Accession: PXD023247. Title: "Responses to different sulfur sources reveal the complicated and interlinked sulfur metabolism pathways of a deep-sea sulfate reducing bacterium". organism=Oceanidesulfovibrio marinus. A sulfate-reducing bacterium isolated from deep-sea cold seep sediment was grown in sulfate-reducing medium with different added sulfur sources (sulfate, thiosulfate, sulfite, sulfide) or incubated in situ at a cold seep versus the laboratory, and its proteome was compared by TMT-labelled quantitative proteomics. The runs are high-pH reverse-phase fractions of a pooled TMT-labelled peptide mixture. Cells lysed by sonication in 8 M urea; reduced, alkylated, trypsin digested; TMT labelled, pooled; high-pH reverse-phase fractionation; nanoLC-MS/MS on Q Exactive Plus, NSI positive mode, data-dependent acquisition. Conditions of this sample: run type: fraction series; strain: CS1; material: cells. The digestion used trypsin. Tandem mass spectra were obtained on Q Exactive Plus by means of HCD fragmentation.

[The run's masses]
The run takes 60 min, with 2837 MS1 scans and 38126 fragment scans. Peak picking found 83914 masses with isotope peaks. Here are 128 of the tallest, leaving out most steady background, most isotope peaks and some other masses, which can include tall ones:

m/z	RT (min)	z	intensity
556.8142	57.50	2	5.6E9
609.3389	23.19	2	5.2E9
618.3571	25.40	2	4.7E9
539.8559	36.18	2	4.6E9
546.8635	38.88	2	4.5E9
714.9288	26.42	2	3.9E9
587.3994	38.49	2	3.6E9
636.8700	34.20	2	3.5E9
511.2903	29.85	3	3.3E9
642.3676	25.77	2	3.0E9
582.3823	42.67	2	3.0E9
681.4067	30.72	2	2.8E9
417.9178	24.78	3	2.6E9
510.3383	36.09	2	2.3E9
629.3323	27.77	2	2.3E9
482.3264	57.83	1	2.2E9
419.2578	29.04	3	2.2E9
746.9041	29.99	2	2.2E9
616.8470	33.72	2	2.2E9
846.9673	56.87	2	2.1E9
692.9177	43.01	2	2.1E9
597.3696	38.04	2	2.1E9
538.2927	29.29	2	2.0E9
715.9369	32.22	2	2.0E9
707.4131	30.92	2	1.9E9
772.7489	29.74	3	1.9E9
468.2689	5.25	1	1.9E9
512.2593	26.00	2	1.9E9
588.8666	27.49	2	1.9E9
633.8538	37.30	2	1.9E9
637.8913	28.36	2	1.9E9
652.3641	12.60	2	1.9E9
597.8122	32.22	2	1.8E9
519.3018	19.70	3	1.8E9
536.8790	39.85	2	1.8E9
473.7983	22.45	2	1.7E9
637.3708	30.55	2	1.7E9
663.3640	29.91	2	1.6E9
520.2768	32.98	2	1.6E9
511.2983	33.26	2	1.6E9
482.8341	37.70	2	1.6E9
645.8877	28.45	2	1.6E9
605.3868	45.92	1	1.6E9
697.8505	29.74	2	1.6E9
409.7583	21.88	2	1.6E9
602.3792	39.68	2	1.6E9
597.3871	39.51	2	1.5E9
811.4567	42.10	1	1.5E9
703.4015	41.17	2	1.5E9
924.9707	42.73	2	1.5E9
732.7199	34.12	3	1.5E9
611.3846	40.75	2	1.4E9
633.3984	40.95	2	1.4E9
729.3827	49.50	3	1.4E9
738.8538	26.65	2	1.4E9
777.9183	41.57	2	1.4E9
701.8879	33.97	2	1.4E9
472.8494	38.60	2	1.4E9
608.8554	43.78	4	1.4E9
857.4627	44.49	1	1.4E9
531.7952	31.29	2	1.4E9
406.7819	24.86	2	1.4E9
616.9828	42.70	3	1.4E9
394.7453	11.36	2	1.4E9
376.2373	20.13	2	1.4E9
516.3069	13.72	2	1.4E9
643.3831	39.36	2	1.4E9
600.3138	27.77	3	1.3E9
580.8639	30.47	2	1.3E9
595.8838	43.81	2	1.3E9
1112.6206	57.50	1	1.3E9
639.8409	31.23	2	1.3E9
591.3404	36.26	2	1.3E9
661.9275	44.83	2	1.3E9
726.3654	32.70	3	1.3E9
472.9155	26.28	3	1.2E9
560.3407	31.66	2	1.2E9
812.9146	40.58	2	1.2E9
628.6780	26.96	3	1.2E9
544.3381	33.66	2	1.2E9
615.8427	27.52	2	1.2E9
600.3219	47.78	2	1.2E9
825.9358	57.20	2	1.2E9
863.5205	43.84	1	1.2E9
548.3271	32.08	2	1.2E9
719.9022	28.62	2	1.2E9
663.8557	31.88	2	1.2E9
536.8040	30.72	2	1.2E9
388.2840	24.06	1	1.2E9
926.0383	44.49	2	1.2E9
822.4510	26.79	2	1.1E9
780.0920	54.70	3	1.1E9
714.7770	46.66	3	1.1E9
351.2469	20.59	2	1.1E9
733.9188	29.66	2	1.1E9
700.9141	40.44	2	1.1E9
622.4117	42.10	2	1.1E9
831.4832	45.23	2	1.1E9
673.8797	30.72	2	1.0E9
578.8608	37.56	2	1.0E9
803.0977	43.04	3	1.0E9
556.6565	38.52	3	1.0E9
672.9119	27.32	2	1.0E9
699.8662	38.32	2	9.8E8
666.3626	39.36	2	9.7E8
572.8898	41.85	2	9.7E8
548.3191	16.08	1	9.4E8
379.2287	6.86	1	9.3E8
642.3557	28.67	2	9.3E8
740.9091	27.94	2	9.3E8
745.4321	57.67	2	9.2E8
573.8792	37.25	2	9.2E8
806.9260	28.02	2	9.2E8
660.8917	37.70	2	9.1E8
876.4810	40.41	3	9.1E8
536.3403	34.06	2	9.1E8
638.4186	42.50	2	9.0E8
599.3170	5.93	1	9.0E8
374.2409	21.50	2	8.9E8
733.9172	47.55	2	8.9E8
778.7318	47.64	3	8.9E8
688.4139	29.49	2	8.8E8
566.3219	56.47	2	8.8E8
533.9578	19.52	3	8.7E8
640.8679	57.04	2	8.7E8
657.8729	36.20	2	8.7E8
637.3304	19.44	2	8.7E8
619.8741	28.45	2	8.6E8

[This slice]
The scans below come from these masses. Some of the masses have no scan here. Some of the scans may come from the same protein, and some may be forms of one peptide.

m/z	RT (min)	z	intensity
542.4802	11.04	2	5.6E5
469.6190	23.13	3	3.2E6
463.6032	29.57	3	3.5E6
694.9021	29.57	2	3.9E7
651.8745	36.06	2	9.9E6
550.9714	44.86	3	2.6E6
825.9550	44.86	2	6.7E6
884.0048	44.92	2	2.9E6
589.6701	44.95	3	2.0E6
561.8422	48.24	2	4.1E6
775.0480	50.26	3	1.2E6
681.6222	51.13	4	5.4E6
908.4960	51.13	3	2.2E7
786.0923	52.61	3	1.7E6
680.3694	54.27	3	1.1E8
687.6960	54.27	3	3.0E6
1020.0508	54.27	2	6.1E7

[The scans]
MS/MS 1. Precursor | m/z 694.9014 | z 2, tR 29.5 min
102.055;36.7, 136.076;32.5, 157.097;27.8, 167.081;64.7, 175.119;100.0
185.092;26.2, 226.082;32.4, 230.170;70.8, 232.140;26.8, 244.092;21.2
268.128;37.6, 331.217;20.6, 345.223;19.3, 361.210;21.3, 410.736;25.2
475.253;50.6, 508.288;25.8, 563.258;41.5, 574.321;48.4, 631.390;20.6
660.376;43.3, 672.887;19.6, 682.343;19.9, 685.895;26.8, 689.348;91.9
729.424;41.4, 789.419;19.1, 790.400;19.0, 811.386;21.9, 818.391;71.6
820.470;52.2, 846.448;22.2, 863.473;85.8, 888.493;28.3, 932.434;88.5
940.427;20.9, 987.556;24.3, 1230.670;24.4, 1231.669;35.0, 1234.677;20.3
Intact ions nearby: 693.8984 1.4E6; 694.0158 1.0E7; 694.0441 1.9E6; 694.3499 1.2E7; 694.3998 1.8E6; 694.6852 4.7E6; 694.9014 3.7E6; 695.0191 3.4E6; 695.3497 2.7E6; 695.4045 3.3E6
What each peak is: 175.119 = y1 +R, 729.424 = y6, 331.217 = b1 +(tmt)-T, 660.376 = b4 +TLD, 789.419 = b5 +E, 888.493 = b6 +V, 987.556 = b7 +V, 685.895 = precursor-18^2, 102.055 = E immonium, 230.170 = cleaved tag
Interpretation: (tmt)-TTLDEVVVQR
P(correct): 99%
Protein: Glycosyltransferase family 4 protein (E8L03_17080, A0ABX6NJY3)

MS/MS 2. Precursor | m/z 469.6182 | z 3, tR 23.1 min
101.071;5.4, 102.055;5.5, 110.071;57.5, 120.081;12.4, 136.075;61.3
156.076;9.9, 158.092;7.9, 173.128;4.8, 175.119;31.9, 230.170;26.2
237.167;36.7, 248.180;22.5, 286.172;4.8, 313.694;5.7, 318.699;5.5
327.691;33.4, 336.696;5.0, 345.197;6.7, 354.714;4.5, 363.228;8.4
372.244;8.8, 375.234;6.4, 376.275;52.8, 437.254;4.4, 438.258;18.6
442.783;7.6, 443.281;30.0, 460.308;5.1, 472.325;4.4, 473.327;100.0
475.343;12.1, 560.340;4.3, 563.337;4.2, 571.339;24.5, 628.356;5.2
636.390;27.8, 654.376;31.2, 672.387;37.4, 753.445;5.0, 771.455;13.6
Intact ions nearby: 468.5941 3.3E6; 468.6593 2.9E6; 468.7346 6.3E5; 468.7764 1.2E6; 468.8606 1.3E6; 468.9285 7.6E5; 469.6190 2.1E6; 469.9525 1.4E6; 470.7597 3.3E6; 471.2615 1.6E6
What each peak is: 376.275 = y1 +K(tmt), 473.327 = y2 +P, 237.167 = y2^2, 636.390 = y3 +Y, 318.699 = y3^2, 372.244 = b2 +(tmt)-AA, 443.281 = b3 +A, 571.339 = b4 +Q, 672.387 = b5 +T, 771.455 = b6 +V, 654.376 = b5-18, 753.445 = b6-18, 101.071 = Q immonium, 136.075 = Y immonium, 230.170 = cleaved tag
Interpretation: (tmt)-AAAQTVYPK(tmt)
P(correct): 99%
Protein: C4-dicarboxylate ABC transporter substrate-binding protein (DQK91_04470, A0A6P1ZK02)

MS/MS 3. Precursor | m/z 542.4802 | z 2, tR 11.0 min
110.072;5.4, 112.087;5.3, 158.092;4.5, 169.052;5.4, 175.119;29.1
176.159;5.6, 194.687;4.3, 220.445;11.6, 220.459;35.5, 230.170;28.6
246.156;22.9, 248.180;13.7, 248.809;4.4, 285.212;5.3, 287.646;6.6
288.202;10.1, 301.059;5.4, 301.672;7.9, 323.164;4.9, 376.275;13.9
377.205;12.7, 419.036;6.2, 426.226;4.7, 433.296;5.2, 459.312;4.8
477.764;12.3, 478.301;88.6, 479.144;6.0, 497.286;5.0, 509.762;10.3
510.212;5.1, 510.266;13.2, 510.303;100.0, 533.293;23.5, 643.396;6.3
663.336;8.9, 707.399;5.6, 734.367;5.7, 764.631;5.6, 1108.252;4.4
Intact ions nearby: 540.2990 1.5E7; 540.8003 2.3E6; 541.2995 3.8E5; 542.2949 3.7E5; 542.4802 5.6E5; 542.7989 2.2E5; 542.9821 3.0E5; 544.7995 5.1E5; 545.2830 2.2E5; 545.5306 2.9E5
What each peak is: no ion series assigned
Interpretation: no confident match

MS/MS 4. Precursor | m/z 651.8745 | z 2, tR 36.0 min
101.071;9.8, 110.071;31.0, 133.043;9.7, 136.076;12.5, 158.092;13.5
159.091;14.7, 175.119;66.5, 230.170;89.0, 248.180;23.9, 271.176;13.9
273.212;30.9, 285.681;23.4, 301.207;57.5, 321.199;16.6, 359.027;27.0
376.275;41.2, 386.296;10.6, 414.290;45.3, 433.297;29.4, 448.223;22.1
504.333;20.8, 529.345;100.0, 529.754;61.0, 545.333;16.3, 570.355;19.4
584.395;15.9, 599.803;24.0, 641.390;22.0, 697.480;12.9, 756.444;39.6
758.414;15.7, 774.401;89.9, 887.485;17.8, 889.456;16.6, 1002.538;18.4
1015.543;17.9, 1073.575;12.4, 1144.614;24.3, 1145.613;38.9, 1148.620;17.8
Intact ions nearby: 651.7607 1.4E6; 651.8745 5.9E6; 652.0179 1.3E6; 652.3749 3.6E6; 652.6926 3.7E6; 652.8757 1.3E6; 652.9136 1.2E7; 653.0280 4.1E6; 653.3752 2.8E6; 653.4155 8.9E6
What each peak is: 175.119 = y1 +R, 529.345 = y4 +IQI, 758.414 = y7 +GGD, 889.456 = y8 +M, 1002.538 = y9 +L, 301.207 = b1 +(tmt)-A, 414.290 = b2 +L, 545.333 = b3 +M, 774.401 = b6 +GGD, 887.485 = b7 +I, 1015.543 = b8 +Q, 158.092 = y1-17, 271.176 = y2-17, 273.212 = a1, 386.296 = a2, 101.071 = Q immonium, 230.170 = cleaved tag
Interpretation: (tmt)-ALMGGDIQIR
P(correct): 99%
Protein: ABC transporter permease (DQK91_21155, A0A6P1ZA10)

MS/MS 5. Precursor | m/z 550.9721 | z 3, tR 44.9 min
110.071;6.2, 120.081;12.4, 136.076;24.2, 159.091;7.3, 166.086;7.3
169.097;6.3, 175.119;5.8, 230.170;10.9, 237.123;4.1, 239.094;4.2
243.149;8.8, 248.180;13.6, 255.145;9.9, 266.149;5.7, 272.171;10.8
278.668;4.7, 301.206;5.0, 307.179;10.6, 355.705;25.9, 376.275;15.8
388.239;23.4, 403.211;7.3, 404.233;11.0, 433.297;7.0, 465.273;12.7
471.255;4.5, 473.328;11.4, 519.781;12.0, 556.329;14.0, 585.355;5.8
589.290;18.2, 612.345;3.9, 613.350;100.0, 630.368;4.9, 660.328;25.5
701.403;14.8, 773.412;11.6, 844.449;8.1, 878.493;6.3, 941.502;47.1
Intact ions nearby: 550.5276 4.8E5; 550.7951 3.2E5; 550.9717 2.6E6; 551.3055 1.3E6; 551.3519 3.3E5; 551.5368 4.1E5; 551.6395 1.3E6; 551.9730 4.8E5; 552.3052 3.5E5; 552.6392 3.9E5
What each peak is: 175.119 = y1 +R, 272.171 = y2 +P, 403.211 = y3 +M, 589.290 = y4 +W, 660.328 = y5 +A, 773.412 = y6 +I, 844.449 = y7 +A, 941.502 = y8 +P, 471.255 = y8^2, 519.781 = y9^2 +P, 388.239 = b2 +(tmt)-SA, 556.329 = b4 +PA, 613.350 = b5 +G, 878.493 = b8 +PPA, 255.145 = y2-17, 585.355 = a5, 169.097 = AP internal, 266.149 = PPA internal, 159.091 = W immonium, 230.170 = cleaved tag
Interpretation: (tmt)-SAPAGPPAIAWMPR
P(correct): 99%
Protein: Glycosyltransferase family 4 protein (E8L03_17080, A0ABX6NJY3)

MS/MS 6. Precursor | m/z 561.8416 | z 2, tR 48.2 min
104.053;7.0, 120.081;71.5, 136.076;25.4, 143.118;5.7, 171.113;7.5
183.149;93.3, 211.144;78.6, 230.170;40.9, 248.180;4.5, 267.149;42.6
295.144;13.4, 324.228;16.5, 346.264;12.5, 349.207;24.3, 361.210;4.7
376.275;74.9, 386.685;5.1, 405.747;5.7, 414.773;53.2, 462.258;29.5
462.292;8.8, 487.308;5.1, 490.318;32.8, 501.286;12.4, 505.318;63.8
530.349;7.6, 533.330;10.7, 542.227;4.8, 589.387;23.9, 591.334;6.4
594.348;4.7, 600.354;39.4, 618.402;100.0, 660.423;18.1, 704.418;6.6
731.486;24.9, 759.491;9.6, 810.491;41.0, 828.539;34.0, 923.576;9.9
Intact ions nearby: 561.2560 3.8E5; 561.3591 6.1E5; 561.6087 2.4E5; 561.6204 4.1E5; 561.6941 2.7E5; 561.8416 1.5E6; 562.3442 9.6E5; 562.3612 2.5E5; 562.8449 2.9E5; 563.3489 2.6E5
What each peak is: 376.275 = y1 +K(tmt), 505.318 = y2 +E, 618.402 = y3 +L, 731.486 = y4 +L, 828.539 = y5 +P, 414.773 = y5^2, 295.144 = b2 +FF, 487.308 = y2-18, 600.354 = b5-18, 267.149 = a2, 183.149 = PL-28 internal, 211.144 = PL internal, 324.228 = PLL internal, 120.081 = F immonium, 230.170 = cleaved tag
Interpretation: FFPLLEK(tmt)
P(correct): 99%
Protein: C4-dicarboxylate ABC transporter substrate-binding protein (DQK91_04470, A0A6P1ZK02)

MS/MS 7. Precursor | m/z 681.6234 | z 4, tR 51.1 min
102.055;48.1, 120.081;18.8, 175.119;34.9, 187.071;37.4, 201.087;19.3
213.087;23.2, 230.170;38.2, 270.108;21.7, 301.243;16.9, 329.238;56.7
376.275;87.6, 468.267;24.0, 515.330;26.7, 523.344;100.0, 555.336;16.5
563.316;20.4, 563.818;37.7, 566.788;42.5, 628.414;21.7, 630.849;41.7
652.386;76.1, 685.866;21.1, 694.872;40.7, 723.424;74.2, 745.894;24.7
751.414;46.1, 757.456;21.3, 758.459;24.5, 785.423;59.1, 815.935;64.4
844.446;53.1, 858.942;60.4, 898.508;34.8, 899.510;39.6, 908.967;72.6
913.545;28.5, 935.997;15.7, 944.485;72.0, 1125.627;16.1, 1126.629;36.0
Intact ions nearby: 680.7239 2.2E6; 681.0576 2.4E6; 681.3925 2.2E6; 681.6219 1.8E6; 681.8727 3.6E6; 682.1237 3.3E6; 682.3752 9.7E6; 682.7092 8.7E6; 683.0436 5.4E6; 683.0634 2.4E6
What each peak is: 376.275 = y1 +K(tmt), 523.344 = y2 +F, 652.386 = y3 +E, 723.424 = y4 +A, 694.872 = b10^2, 751.414 = b11^2 +L, 815.935 = b12^2 +E, 844.446 = b13^2 +G, 908.967 = b14^2 +E, 944.485 = b15^2 +A, 685.866 = b10-18^2, 187.071 = EG internal, 201.087 = EA internal, 102.055 = E immonium, 120.081 = F immonium, 230.170 = cleaved tag
Interpretation: (tmt)-EARPEVQFTTLEGEALAEFK(tmt)
P(correct): 99%
Protein: C4-dicarboxylate ABC transporter substrate-binding protein (DQK91_04470, A0A6P1ZK02)

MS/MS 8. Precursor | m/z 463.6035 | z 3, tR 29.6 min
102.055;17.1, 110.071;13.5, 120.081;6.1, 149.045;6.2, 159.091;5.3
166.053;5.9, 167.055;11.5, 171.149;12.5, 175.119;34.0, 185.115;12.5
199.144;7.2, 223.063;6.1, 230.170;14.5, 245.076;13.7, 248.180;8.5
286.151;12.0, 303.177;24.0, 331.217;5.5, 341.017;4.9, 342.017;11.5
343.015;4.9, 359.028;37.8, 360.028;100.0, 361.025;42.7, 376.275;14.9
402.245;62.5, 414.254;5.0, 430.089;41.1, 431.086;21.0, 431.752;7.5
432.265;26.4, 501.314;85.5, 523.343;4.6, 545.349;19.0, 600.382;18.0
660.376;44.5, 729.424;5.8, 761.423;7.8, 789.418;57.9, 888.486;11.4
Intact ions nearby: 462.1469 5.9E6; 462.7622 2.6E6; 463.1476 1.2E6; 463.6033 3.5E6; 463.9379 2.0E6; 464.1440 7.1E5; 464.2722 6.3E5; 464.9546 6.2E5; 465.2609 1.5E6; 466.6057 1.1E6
Same neutral mass as scan 1, in a different charge state and at about the same time. Shared peaks include scan 1's b1, b4, b5, b6, y1 and y6.
What each peak is: 175.119 = y1 +R, 303.177 = y2 +Q, 402.245 = y3 +V, 501.314 = y4 +V, 600.382 = y5 +V, 729.424 = y6 +E, 331.217 = b1 +(tmt)-T, 432.265 = b2 +T, 545.349 = b3 +L, 660.376 = b4 +D, 789.418 = b5 +E, 888.486 = b6 +V, 286.151 = y2-17, 414.254 = b2-18, 761.423 = a5, 171.149 = VV-28 internal, 199.144 = VV internal, 245.076 = DE internal, 102.055 = E immonium, 230.170 = cleaved tag
Interpretation: (tmt)-TTLDEVVVQR
P(correct): 99%
Protein: Glycosyltransferase family 4 protein (E8L03_17080, A0ABX6NJY3)

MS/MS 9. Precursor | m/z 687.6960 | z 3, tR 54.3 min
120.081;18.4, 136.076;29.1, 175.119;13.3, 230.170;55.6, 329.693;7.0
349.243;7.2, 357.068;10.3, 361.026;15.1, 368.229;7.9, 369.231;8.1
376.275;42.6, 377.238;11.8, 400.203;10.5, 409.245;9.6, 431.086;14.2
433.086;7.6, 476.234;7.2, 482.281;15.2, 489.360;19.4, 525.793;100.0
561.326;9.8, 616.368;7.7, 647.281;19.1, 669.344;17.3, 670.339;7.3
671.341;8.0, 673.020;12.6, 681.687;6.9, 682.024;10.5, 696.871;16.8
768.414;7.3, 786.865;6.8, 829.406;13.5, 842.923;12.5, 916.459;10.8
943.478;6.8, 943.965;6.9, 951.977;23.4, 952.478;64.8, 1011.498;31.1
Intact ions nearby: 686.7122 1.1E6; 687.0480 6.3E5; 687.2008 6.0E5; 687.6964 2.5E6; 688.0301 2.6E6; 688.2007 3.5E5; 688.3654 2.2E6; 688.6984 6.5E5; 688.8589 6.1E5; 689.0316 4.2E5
What each peak is: no ion series assigned
Interpretation: no confident match

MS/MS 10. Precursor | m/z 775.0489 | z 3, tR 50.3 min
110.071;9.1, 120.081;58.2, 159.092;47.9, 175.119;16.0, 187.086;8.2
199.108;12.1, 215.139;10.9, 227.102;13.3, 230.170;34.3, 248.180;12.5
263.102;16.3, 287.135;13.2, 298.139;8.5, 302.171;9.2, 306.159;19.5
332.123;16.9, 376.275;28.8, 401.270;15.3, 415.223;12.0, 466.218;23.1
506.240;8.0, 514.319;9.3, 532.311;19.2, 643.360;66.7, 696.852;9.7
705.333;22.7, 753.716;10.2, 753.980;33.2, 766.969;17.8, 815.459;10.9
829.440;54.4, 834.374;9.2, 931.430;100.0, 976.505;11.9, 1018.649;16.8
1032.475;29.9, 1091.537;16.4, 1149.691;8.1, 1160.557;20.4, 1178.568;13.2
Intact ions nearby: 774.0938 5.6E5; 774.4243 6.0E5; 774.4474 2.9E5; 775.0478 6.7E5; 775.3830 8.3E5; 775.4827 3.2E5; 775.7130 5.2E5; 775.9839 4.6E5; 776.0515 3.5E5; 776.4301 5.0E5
What each peak is: 175.119 = y1 +R, 306.159 = y2 +M, 506.240 = y4 +AE, 705.333 = y6 +AQ, 834.374 = y7 +E, 931.430 = y8 +P, 466.218 = y8^2, 1032.475 = y9 +T, 514.319 = b3 +(tmt)-VNA, 643.360 = b4 +E, 829.440 = b5 +W, 976.505 = b6 +F, 1091.537 = b7 +D, 1178.568 = b8 +S, 1160.557 = b8-18, 199.108 = TP internal, 215.139 = LT internal, 227.102 = PE internal, 263.102 = FD internal, 298.139 = PEA internal, 302.171 = SLT internal, 120.081 = F immonium, 159.092 = W immonium, 230.170 = cleaved tag
Interpretation: (tmt)-VNAEWFDSLTPEAQAEMR
P(correct): 99%
Protein: C4-dicarboxylate ABC transporter substrate-binding protein (DQK91_04470, A0A6P1ZK02)

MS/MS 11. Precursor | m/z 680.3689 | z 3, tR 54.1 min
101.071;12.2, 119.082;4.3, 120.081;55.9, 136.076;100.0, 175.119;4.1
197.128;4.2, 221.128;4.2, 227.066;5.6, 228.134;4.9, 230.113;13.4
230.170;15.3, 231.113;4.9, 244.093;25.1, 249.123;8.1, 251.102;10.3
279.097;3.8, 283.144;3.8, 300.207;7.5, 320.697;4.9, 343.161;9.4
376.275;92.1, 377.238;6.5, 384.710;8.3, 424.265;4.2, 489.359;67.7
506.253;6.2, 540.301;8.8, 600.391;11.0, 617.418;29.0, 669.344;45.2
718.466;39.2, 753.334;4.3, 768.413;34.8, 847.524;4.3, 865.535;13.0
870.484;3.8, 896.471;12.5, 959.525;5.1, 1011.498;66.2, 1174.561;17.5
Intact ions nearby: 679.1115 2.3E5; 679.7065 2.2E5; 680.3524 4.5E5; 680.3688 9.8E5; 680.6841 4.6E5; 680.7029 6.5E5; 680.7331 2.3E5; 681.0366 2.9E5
What each peak is: 376.275 = y1 +K(tmt), 489.359 = y2 +L, 617.418 = y3 +Q, 718.466 = y4 +T, 865.535 = y5 +F, 377.238 = b1 +(tmt)-F, 540.301 = b2 +Y, 669.344 = b3 +E, 768.413 = b4 +V, 896.471 = b5 +Q, 1011.498 = b6 +D, 1174.561 = b7 +Y, 600.391 = y3-17, 847.524 = y5-18, 424.265 = y5-18^2, 221.128 = FT-28 internal, 228.134 = VQ internal, 230.113 = TQ internal, 231.113 = FT-18 internal, 244.093 = QD internal, 249.123 = FT internal, 251.102 = DY-28 internal, 279.097 = DY internal, 343.161 = VQD internal, 101.071 = Q immonium, 120.081 = F immonium, 136.076 = Y immonium, 230.170 = cleaved tag
Interpretation: (tmt)-FYEVQDYFTQLK(tmt)
P(correct): 99%
Protein: C4-dicarboxylate ABC transporter substrate-binding protein (DQK91_04470, A0A6P1ZK02)

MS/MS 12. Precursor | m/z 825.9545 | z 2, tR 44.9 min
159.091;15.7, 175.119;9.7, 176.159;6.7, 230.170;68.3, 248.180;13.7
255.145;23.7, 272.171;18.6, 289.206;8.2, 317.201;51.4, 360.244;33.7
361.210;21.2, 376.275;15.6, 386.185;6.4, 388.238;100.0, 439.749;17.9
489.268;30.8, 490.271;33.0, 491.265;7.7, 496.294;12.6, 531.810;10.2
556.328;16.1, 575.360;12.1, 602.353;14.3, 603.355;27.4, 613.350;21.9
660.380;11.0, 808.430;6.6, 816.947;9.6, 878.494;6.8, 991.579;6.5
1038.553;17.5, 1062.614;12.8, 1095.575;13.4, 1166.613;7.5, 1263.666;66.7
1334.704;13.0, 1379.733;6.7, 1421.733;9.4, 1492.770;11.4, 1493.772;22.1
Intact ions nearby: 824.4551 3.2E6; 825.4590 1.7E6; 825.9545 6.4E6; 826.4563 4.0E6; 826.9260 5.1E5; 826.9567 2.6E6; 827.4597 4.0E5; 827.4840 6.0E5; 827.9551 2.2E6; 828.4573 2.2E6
The same neutral mass as scan 5, at another charge and at about the same time. The peaks in common include scan 5's b2, b4, b5, b8, y1 and y2.
What each peak is: 175.119 = y1 +R, 272.171 = y2 +P, 1038.553 = y9, 1095.575 = y10 +G, 1166.613 = y11 +A, 1263.666 = y12 +P, 1334.704 = y13 +A, 317.201 = b1 +(tmt)-S, 388.238 = b2 +A, 556.328 = b4 +PA, 613.350 = b5 +G, 878.494 = b8 +PPA, 991.579 = b9 +I, 1062.614 = b10 +A, 1379.733 = b12 +WM, 255.145 = y2-17, 386.185 = y3-17, 289.206 = a1, 360.244 = a2, 816.947 = precursor-18^2, 159.091 = W immonium, 230.170 = cleaved tag
Interpretation: (tmt)-SAPAGPPAIAWMPR
P(correct): 99%
Protein: Glycosyltransferase family 4 protein (E8L03_17080, A0ABX6NJY3)

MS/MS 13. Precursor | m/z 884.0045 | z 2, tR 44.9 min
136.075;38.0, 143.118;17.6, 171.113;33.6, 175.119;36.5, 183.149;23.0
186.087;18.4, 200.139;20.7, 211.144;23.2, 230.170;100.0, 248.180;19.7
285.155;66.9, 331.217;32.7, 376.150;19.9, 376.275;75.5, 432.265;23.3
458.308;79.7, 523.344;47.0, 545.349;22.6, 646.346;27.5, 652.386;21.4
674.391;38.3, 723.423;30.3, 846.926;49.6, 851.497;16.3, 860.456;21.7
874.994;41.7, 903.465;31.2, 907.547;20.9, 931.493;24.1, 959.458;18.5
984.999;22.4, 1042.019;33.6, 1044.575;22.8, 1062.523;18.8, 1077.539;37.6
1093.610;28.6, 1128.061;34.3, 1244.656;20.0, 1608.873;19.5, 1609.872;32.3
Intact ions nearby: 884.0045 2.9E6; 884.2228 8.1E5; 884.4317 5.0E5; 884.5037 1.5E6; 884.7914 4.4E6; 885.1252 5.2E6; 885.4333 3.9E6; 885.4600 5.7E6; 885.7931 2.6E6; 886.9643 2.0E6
Against scan 7, this peptide measures about 956.47 Da lighter. Shared peaks include scan 7's y1, y2, y3 and y4.
What each peak is: 376.275 = y1 +K(tmt), 523.344 = y2 +F, 652.386 = y3 +E, 723.423 = y4 +A, 907.547 = y6 +AL, 1093.610 = y8 +GE, 331.217 = b1 +(tmt)-T, 432.265 = b2 +T, 545.349 = b3 +L, 674.391 = b4 +E, 860.456 = b6 +GE, 931.493 = b7 +A, 1044.575 = b8 +L, 1244.656 = b10 +AE, 874.994 = precursor-18^2, 230.170 = cleaved tag
Interpretation: (tmt)-TTLEGEALAEFK(tmt)
P(correct): 99%
Protein: C4-dicarboxylate ABC transporter substrate-binding protein (DQK91_04470, A0A6P1ZK02)

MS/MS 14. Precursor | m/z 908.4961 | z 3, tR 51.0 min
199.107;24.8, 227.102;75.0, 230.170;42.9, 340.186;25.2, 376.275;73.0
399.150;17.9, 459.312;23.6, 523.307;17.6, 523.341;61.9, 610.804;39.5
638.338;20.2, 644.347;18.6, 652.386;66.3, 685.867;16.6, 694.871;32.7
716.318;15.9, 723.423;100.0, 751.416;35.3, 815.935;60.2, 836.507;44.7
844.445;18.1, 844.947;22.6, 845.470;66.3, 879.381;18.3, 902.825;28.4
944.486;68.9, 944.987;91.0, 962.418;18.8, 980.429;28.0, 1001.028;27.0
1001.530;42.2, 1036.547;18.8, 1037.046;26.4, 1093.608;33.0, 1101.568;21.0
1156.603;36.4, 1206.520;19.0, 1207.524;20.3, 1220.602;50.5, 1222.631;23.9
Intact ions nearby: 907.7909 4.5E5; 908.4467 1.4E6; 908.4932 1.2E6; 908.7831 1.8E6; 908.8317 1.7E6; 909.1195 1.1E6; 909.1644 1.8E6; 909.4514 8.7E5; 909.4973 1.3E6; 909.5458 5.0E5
The same neutral mass as scan 7, in a different charge state and at about the same time. The peaks in common include scan 7's b11^2, b12^2, b13^2, b15^2, y1, y2, y3 and y4.
What each peak is: 376.275 = y1 +K(tmt), 523.341 = y2 +F, 652.386 = y3 +E, 723.423 = y4 +A, 836.507 = y5 +L, 1093.608 = y8 +GEA, 644.347 = b9^2, 694.871 = b10^2 +T, 751.416 = b11^2 +L, 815.935 = b12^2 +E, 844.445 = b13^2 +G, 944.486 = b15^2 +EA, 1001.028 = b16^2 +L, 1036.547 = b17^2 +A, 685.867 = b10-18^2, 902.825 = precursor-17^3, 199.107 = PE-28 internal, 227.102 = PE internal, 230.170 = cleaved tag, 844.947 = b13^2 iso1, 944.987 = b15^2 iso1, 1001.530 = b16^2 iso1, 1037.046 = b17^2 iso1
Interpretation: (tmt)-EARPEVQFTTLEGEALAEFK(tmt)
P(correct): 99%
Protein: C4-dicarboxylate ABC transporter substrate-binding protein (DQK91_04470, A0A6P1ZK02)

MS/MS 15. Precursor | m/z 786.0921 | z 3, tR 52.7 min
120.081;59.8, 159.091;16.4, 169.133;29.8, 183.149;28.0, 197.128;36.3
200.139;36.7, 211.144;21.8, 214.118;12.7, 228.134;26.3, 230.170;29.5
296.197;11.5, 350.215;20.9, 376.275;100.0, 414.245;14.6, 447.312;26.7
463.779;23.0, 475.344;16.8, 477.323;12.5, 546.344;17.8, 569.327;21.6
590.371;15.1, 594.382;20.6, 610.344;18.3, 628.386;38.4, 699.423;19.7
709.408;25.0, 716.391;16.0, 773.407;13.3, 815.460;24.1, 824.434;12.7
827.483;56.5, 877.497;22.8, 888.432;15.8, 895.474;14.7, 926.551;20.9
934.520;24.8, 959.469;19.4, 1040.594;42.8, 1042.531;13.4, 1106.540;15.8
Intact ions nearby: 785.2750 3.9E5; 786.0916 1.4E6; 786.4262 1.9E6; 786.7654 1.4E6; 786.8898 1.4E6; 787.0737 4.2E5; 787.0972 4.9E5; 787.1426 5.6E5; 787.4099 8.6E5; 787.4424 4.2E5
What each peak is: 376.275 = y1 +K(tmt), 610.344 = y3 +SM(ox), 773.407 = y4 +Y, 888.432 = y5 +D, 959.469 = y6 +A, 1106.540 = y7 +F, 628.386 = b4, 699.423 = b5 +A, 827.483 = b6 +Q, 926.551 = b7 +V, 1040.594 = b8 +N, 546.344 = y3-64, 709.408 = y4-64, 824.434 = y5-64, 895.474 = y6-64, 183.149 = PL-28 internal, 200.139 = QV-28 internal, 211.144 = PL internal, 214.118 = VN internal, 228.134 = QV internal, 120.081 = F immonium, 230.170 = cleaved tag
Interpretation: (tmt)-GLIDAQVNPLFADYSM(ox)K(tmt)
P(correct): 99%
Protein: C4-dicarboxylate ABC transporter substrate-binding protein (DQK91_04470, A0A6P1ZK02)

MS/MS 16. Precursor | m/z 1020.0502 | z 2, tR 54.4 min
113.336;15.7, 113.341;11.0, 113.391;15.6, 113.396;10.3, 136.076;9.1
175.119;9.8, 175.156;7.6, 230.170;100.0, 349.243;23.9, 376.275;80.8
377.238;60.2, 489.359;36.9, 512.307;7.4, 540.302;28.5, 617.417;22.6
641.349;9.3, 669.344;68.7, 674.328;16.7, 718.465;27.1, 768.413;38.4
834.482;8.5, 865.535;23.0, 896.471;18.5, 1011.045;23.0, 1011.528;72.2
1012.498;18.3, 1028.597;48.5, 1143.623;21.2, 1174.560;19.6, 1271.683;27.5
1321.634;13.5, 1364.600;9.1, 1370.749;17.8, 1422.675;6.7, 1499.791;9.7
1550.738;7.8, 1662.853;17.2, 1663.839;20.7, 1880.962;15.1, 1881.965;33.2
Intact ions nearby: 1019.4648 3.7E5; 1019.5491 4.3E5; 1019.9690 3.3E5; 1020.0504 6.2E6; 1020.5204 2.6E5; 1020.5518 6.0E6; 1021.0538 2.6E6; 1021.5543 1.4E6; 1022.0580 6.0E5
Same neutral mass as scan 11, at another charge and at about the same time. The peaks in common include scan 11's b4, b5, b7, y1, y2, y3, y4 and y5.
What each peak is: 376.275 = y1 +K(tmt), 489.359 = y2 +L, 617.417 = y3 +Q, 718.465 = y4 +T, 865.535 = y5 +F, 1028.597 = y6 +Y, 1143.623 = y7 +D, 1271.683 = y8 +Q, 1370.749 = y9 +V, 1499.791 = y10 +E, 1662.853 = y11 +Y, 377.238 = b1 +(tmt)-F, 540.302 = b2 +Y, 669.344 = b3 +E, 768.413 = b4 +V, 896.471 = b5 +Q, 1174.560 = b7 +DY, 1321.634 = b8 +F, 1422.675 = b9 +T, 1550.738 = b10 +Q, 349.243 = a1, 512.307 = a2, 641.349 = a3, 1011.045 = precursor-18^2, 1011.528 = precursor-17^2, 136.076 = Y immonium, 230.170 = cleaved tag
Interpretation: (tmt)-FYEVQDYFTQLK(tmt)
P(correct): 99%
Protein: C4-dicarboxylate ABC transporter substrate-binding protein (DQK91_04470, A0A6P1ZK02)

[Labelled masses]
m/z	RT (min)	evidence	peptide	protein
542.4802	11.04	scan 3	unknown	-
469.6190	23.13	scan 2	(tmt)-AAAQTVYPK(tmt)	C4-dicarboxylate ABC transporter substrate-binding protein (A0A6P1ZK02)
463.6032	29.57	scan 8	(tmt)-TTLDEVVVQR	Glycosyltransferase family 4 protein (A0ABX6NJY3)
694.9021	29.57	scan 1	(tmt)-TTLDEVVVQR	Glycosyltransferase family 4 protein (A0ABX6NJY3)
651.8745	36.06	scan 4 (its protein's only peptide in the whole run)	(tmt)-ALMGGDIQIR	ABC transporter permease (A0A6P1ZA10) (rests on one peptide)
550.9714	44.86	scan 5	(tmt)-SAPAGPPAIAWMPR	Glycosyltransferase family 4 protein (A0ABX6NJY3)
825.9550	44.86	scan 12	(tmt)-SAPAGPPAIAWMPR	Glycosyltransferase family 4 protein (A0ABX6NJY3)
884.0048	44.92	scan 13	(tmt)-TTLEGEALAEFK(tmt)	C4-dicarboxylate ABC transporter substrate-binding protein (A0A6P1ZK02)
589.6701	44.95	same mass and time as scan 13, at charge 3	(tmt)-TTLEGEALAEFK(tmt)	C4-dicarboxylate ABC transporter substrate-binding protein (A0A6P1ZK02)
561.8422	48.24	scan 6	FFPLLEK(tmt)	C4-dicarboxylate ABC transporter substrate-binding protein (A0A6P1ZK02)
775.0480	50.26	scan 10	(tmt)-VNAEWFDSLTPEAQAEMR	C4-dicarboxylate ABC transporter substrate-binding protein (A0A6P1ZK02)
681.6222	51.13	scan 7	(tmt)-EARPEVQFTTLEGEALAEFK(tmt)	C4-dicarboxylate ABC transporter substrate-binding protein (A0A6P1ZK02)
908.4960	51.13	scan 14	(tmt)-EARPEVQFTTLEGEALAEFK(tmt)	C4-dicarboxylate ABC transporter substrate-binding protein (A0A6P1ZK02)
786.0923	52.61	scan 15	(tmt)-GLIDAQVNPLFADYSM(ox)K(tmt)	C4-dicarboxylate ABC transporter substrate-binding protein (A0A6P1ZK02)
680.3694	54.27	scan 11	(tmt)-FYEVQDYFTQLK(tmt)	C4-dicarboxylate ABC transporter substrate-binding protein (A0A6P1ZK02)
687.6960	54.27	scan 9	unknown	-
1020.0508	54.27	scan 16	(tmt)-FYEVQDYFTQLK(tmt)	C4-dicarboxylate ABC transporter substrate-binding protein (A0A6P1ZK02)

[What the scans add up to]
- Scans 1, 5, 8 and 12: 2 peptides of Glycosyltransferase family 4 protein (E8L03_17080, A0ABX6NJY3). These scans cover residues 58-67 and 153-166 of its 352 residues.
- Scans 2, 6, 7, 10, 11, 13, 14, 15 and 16: 7 peptides of C4-dicarboxylate ABC transporter substrate-binding protein (DQK91_04470, A0A6P1ZK02). These scans cover residues 132-138, 209-237, 247-264 and 291-319 of its 349 residues.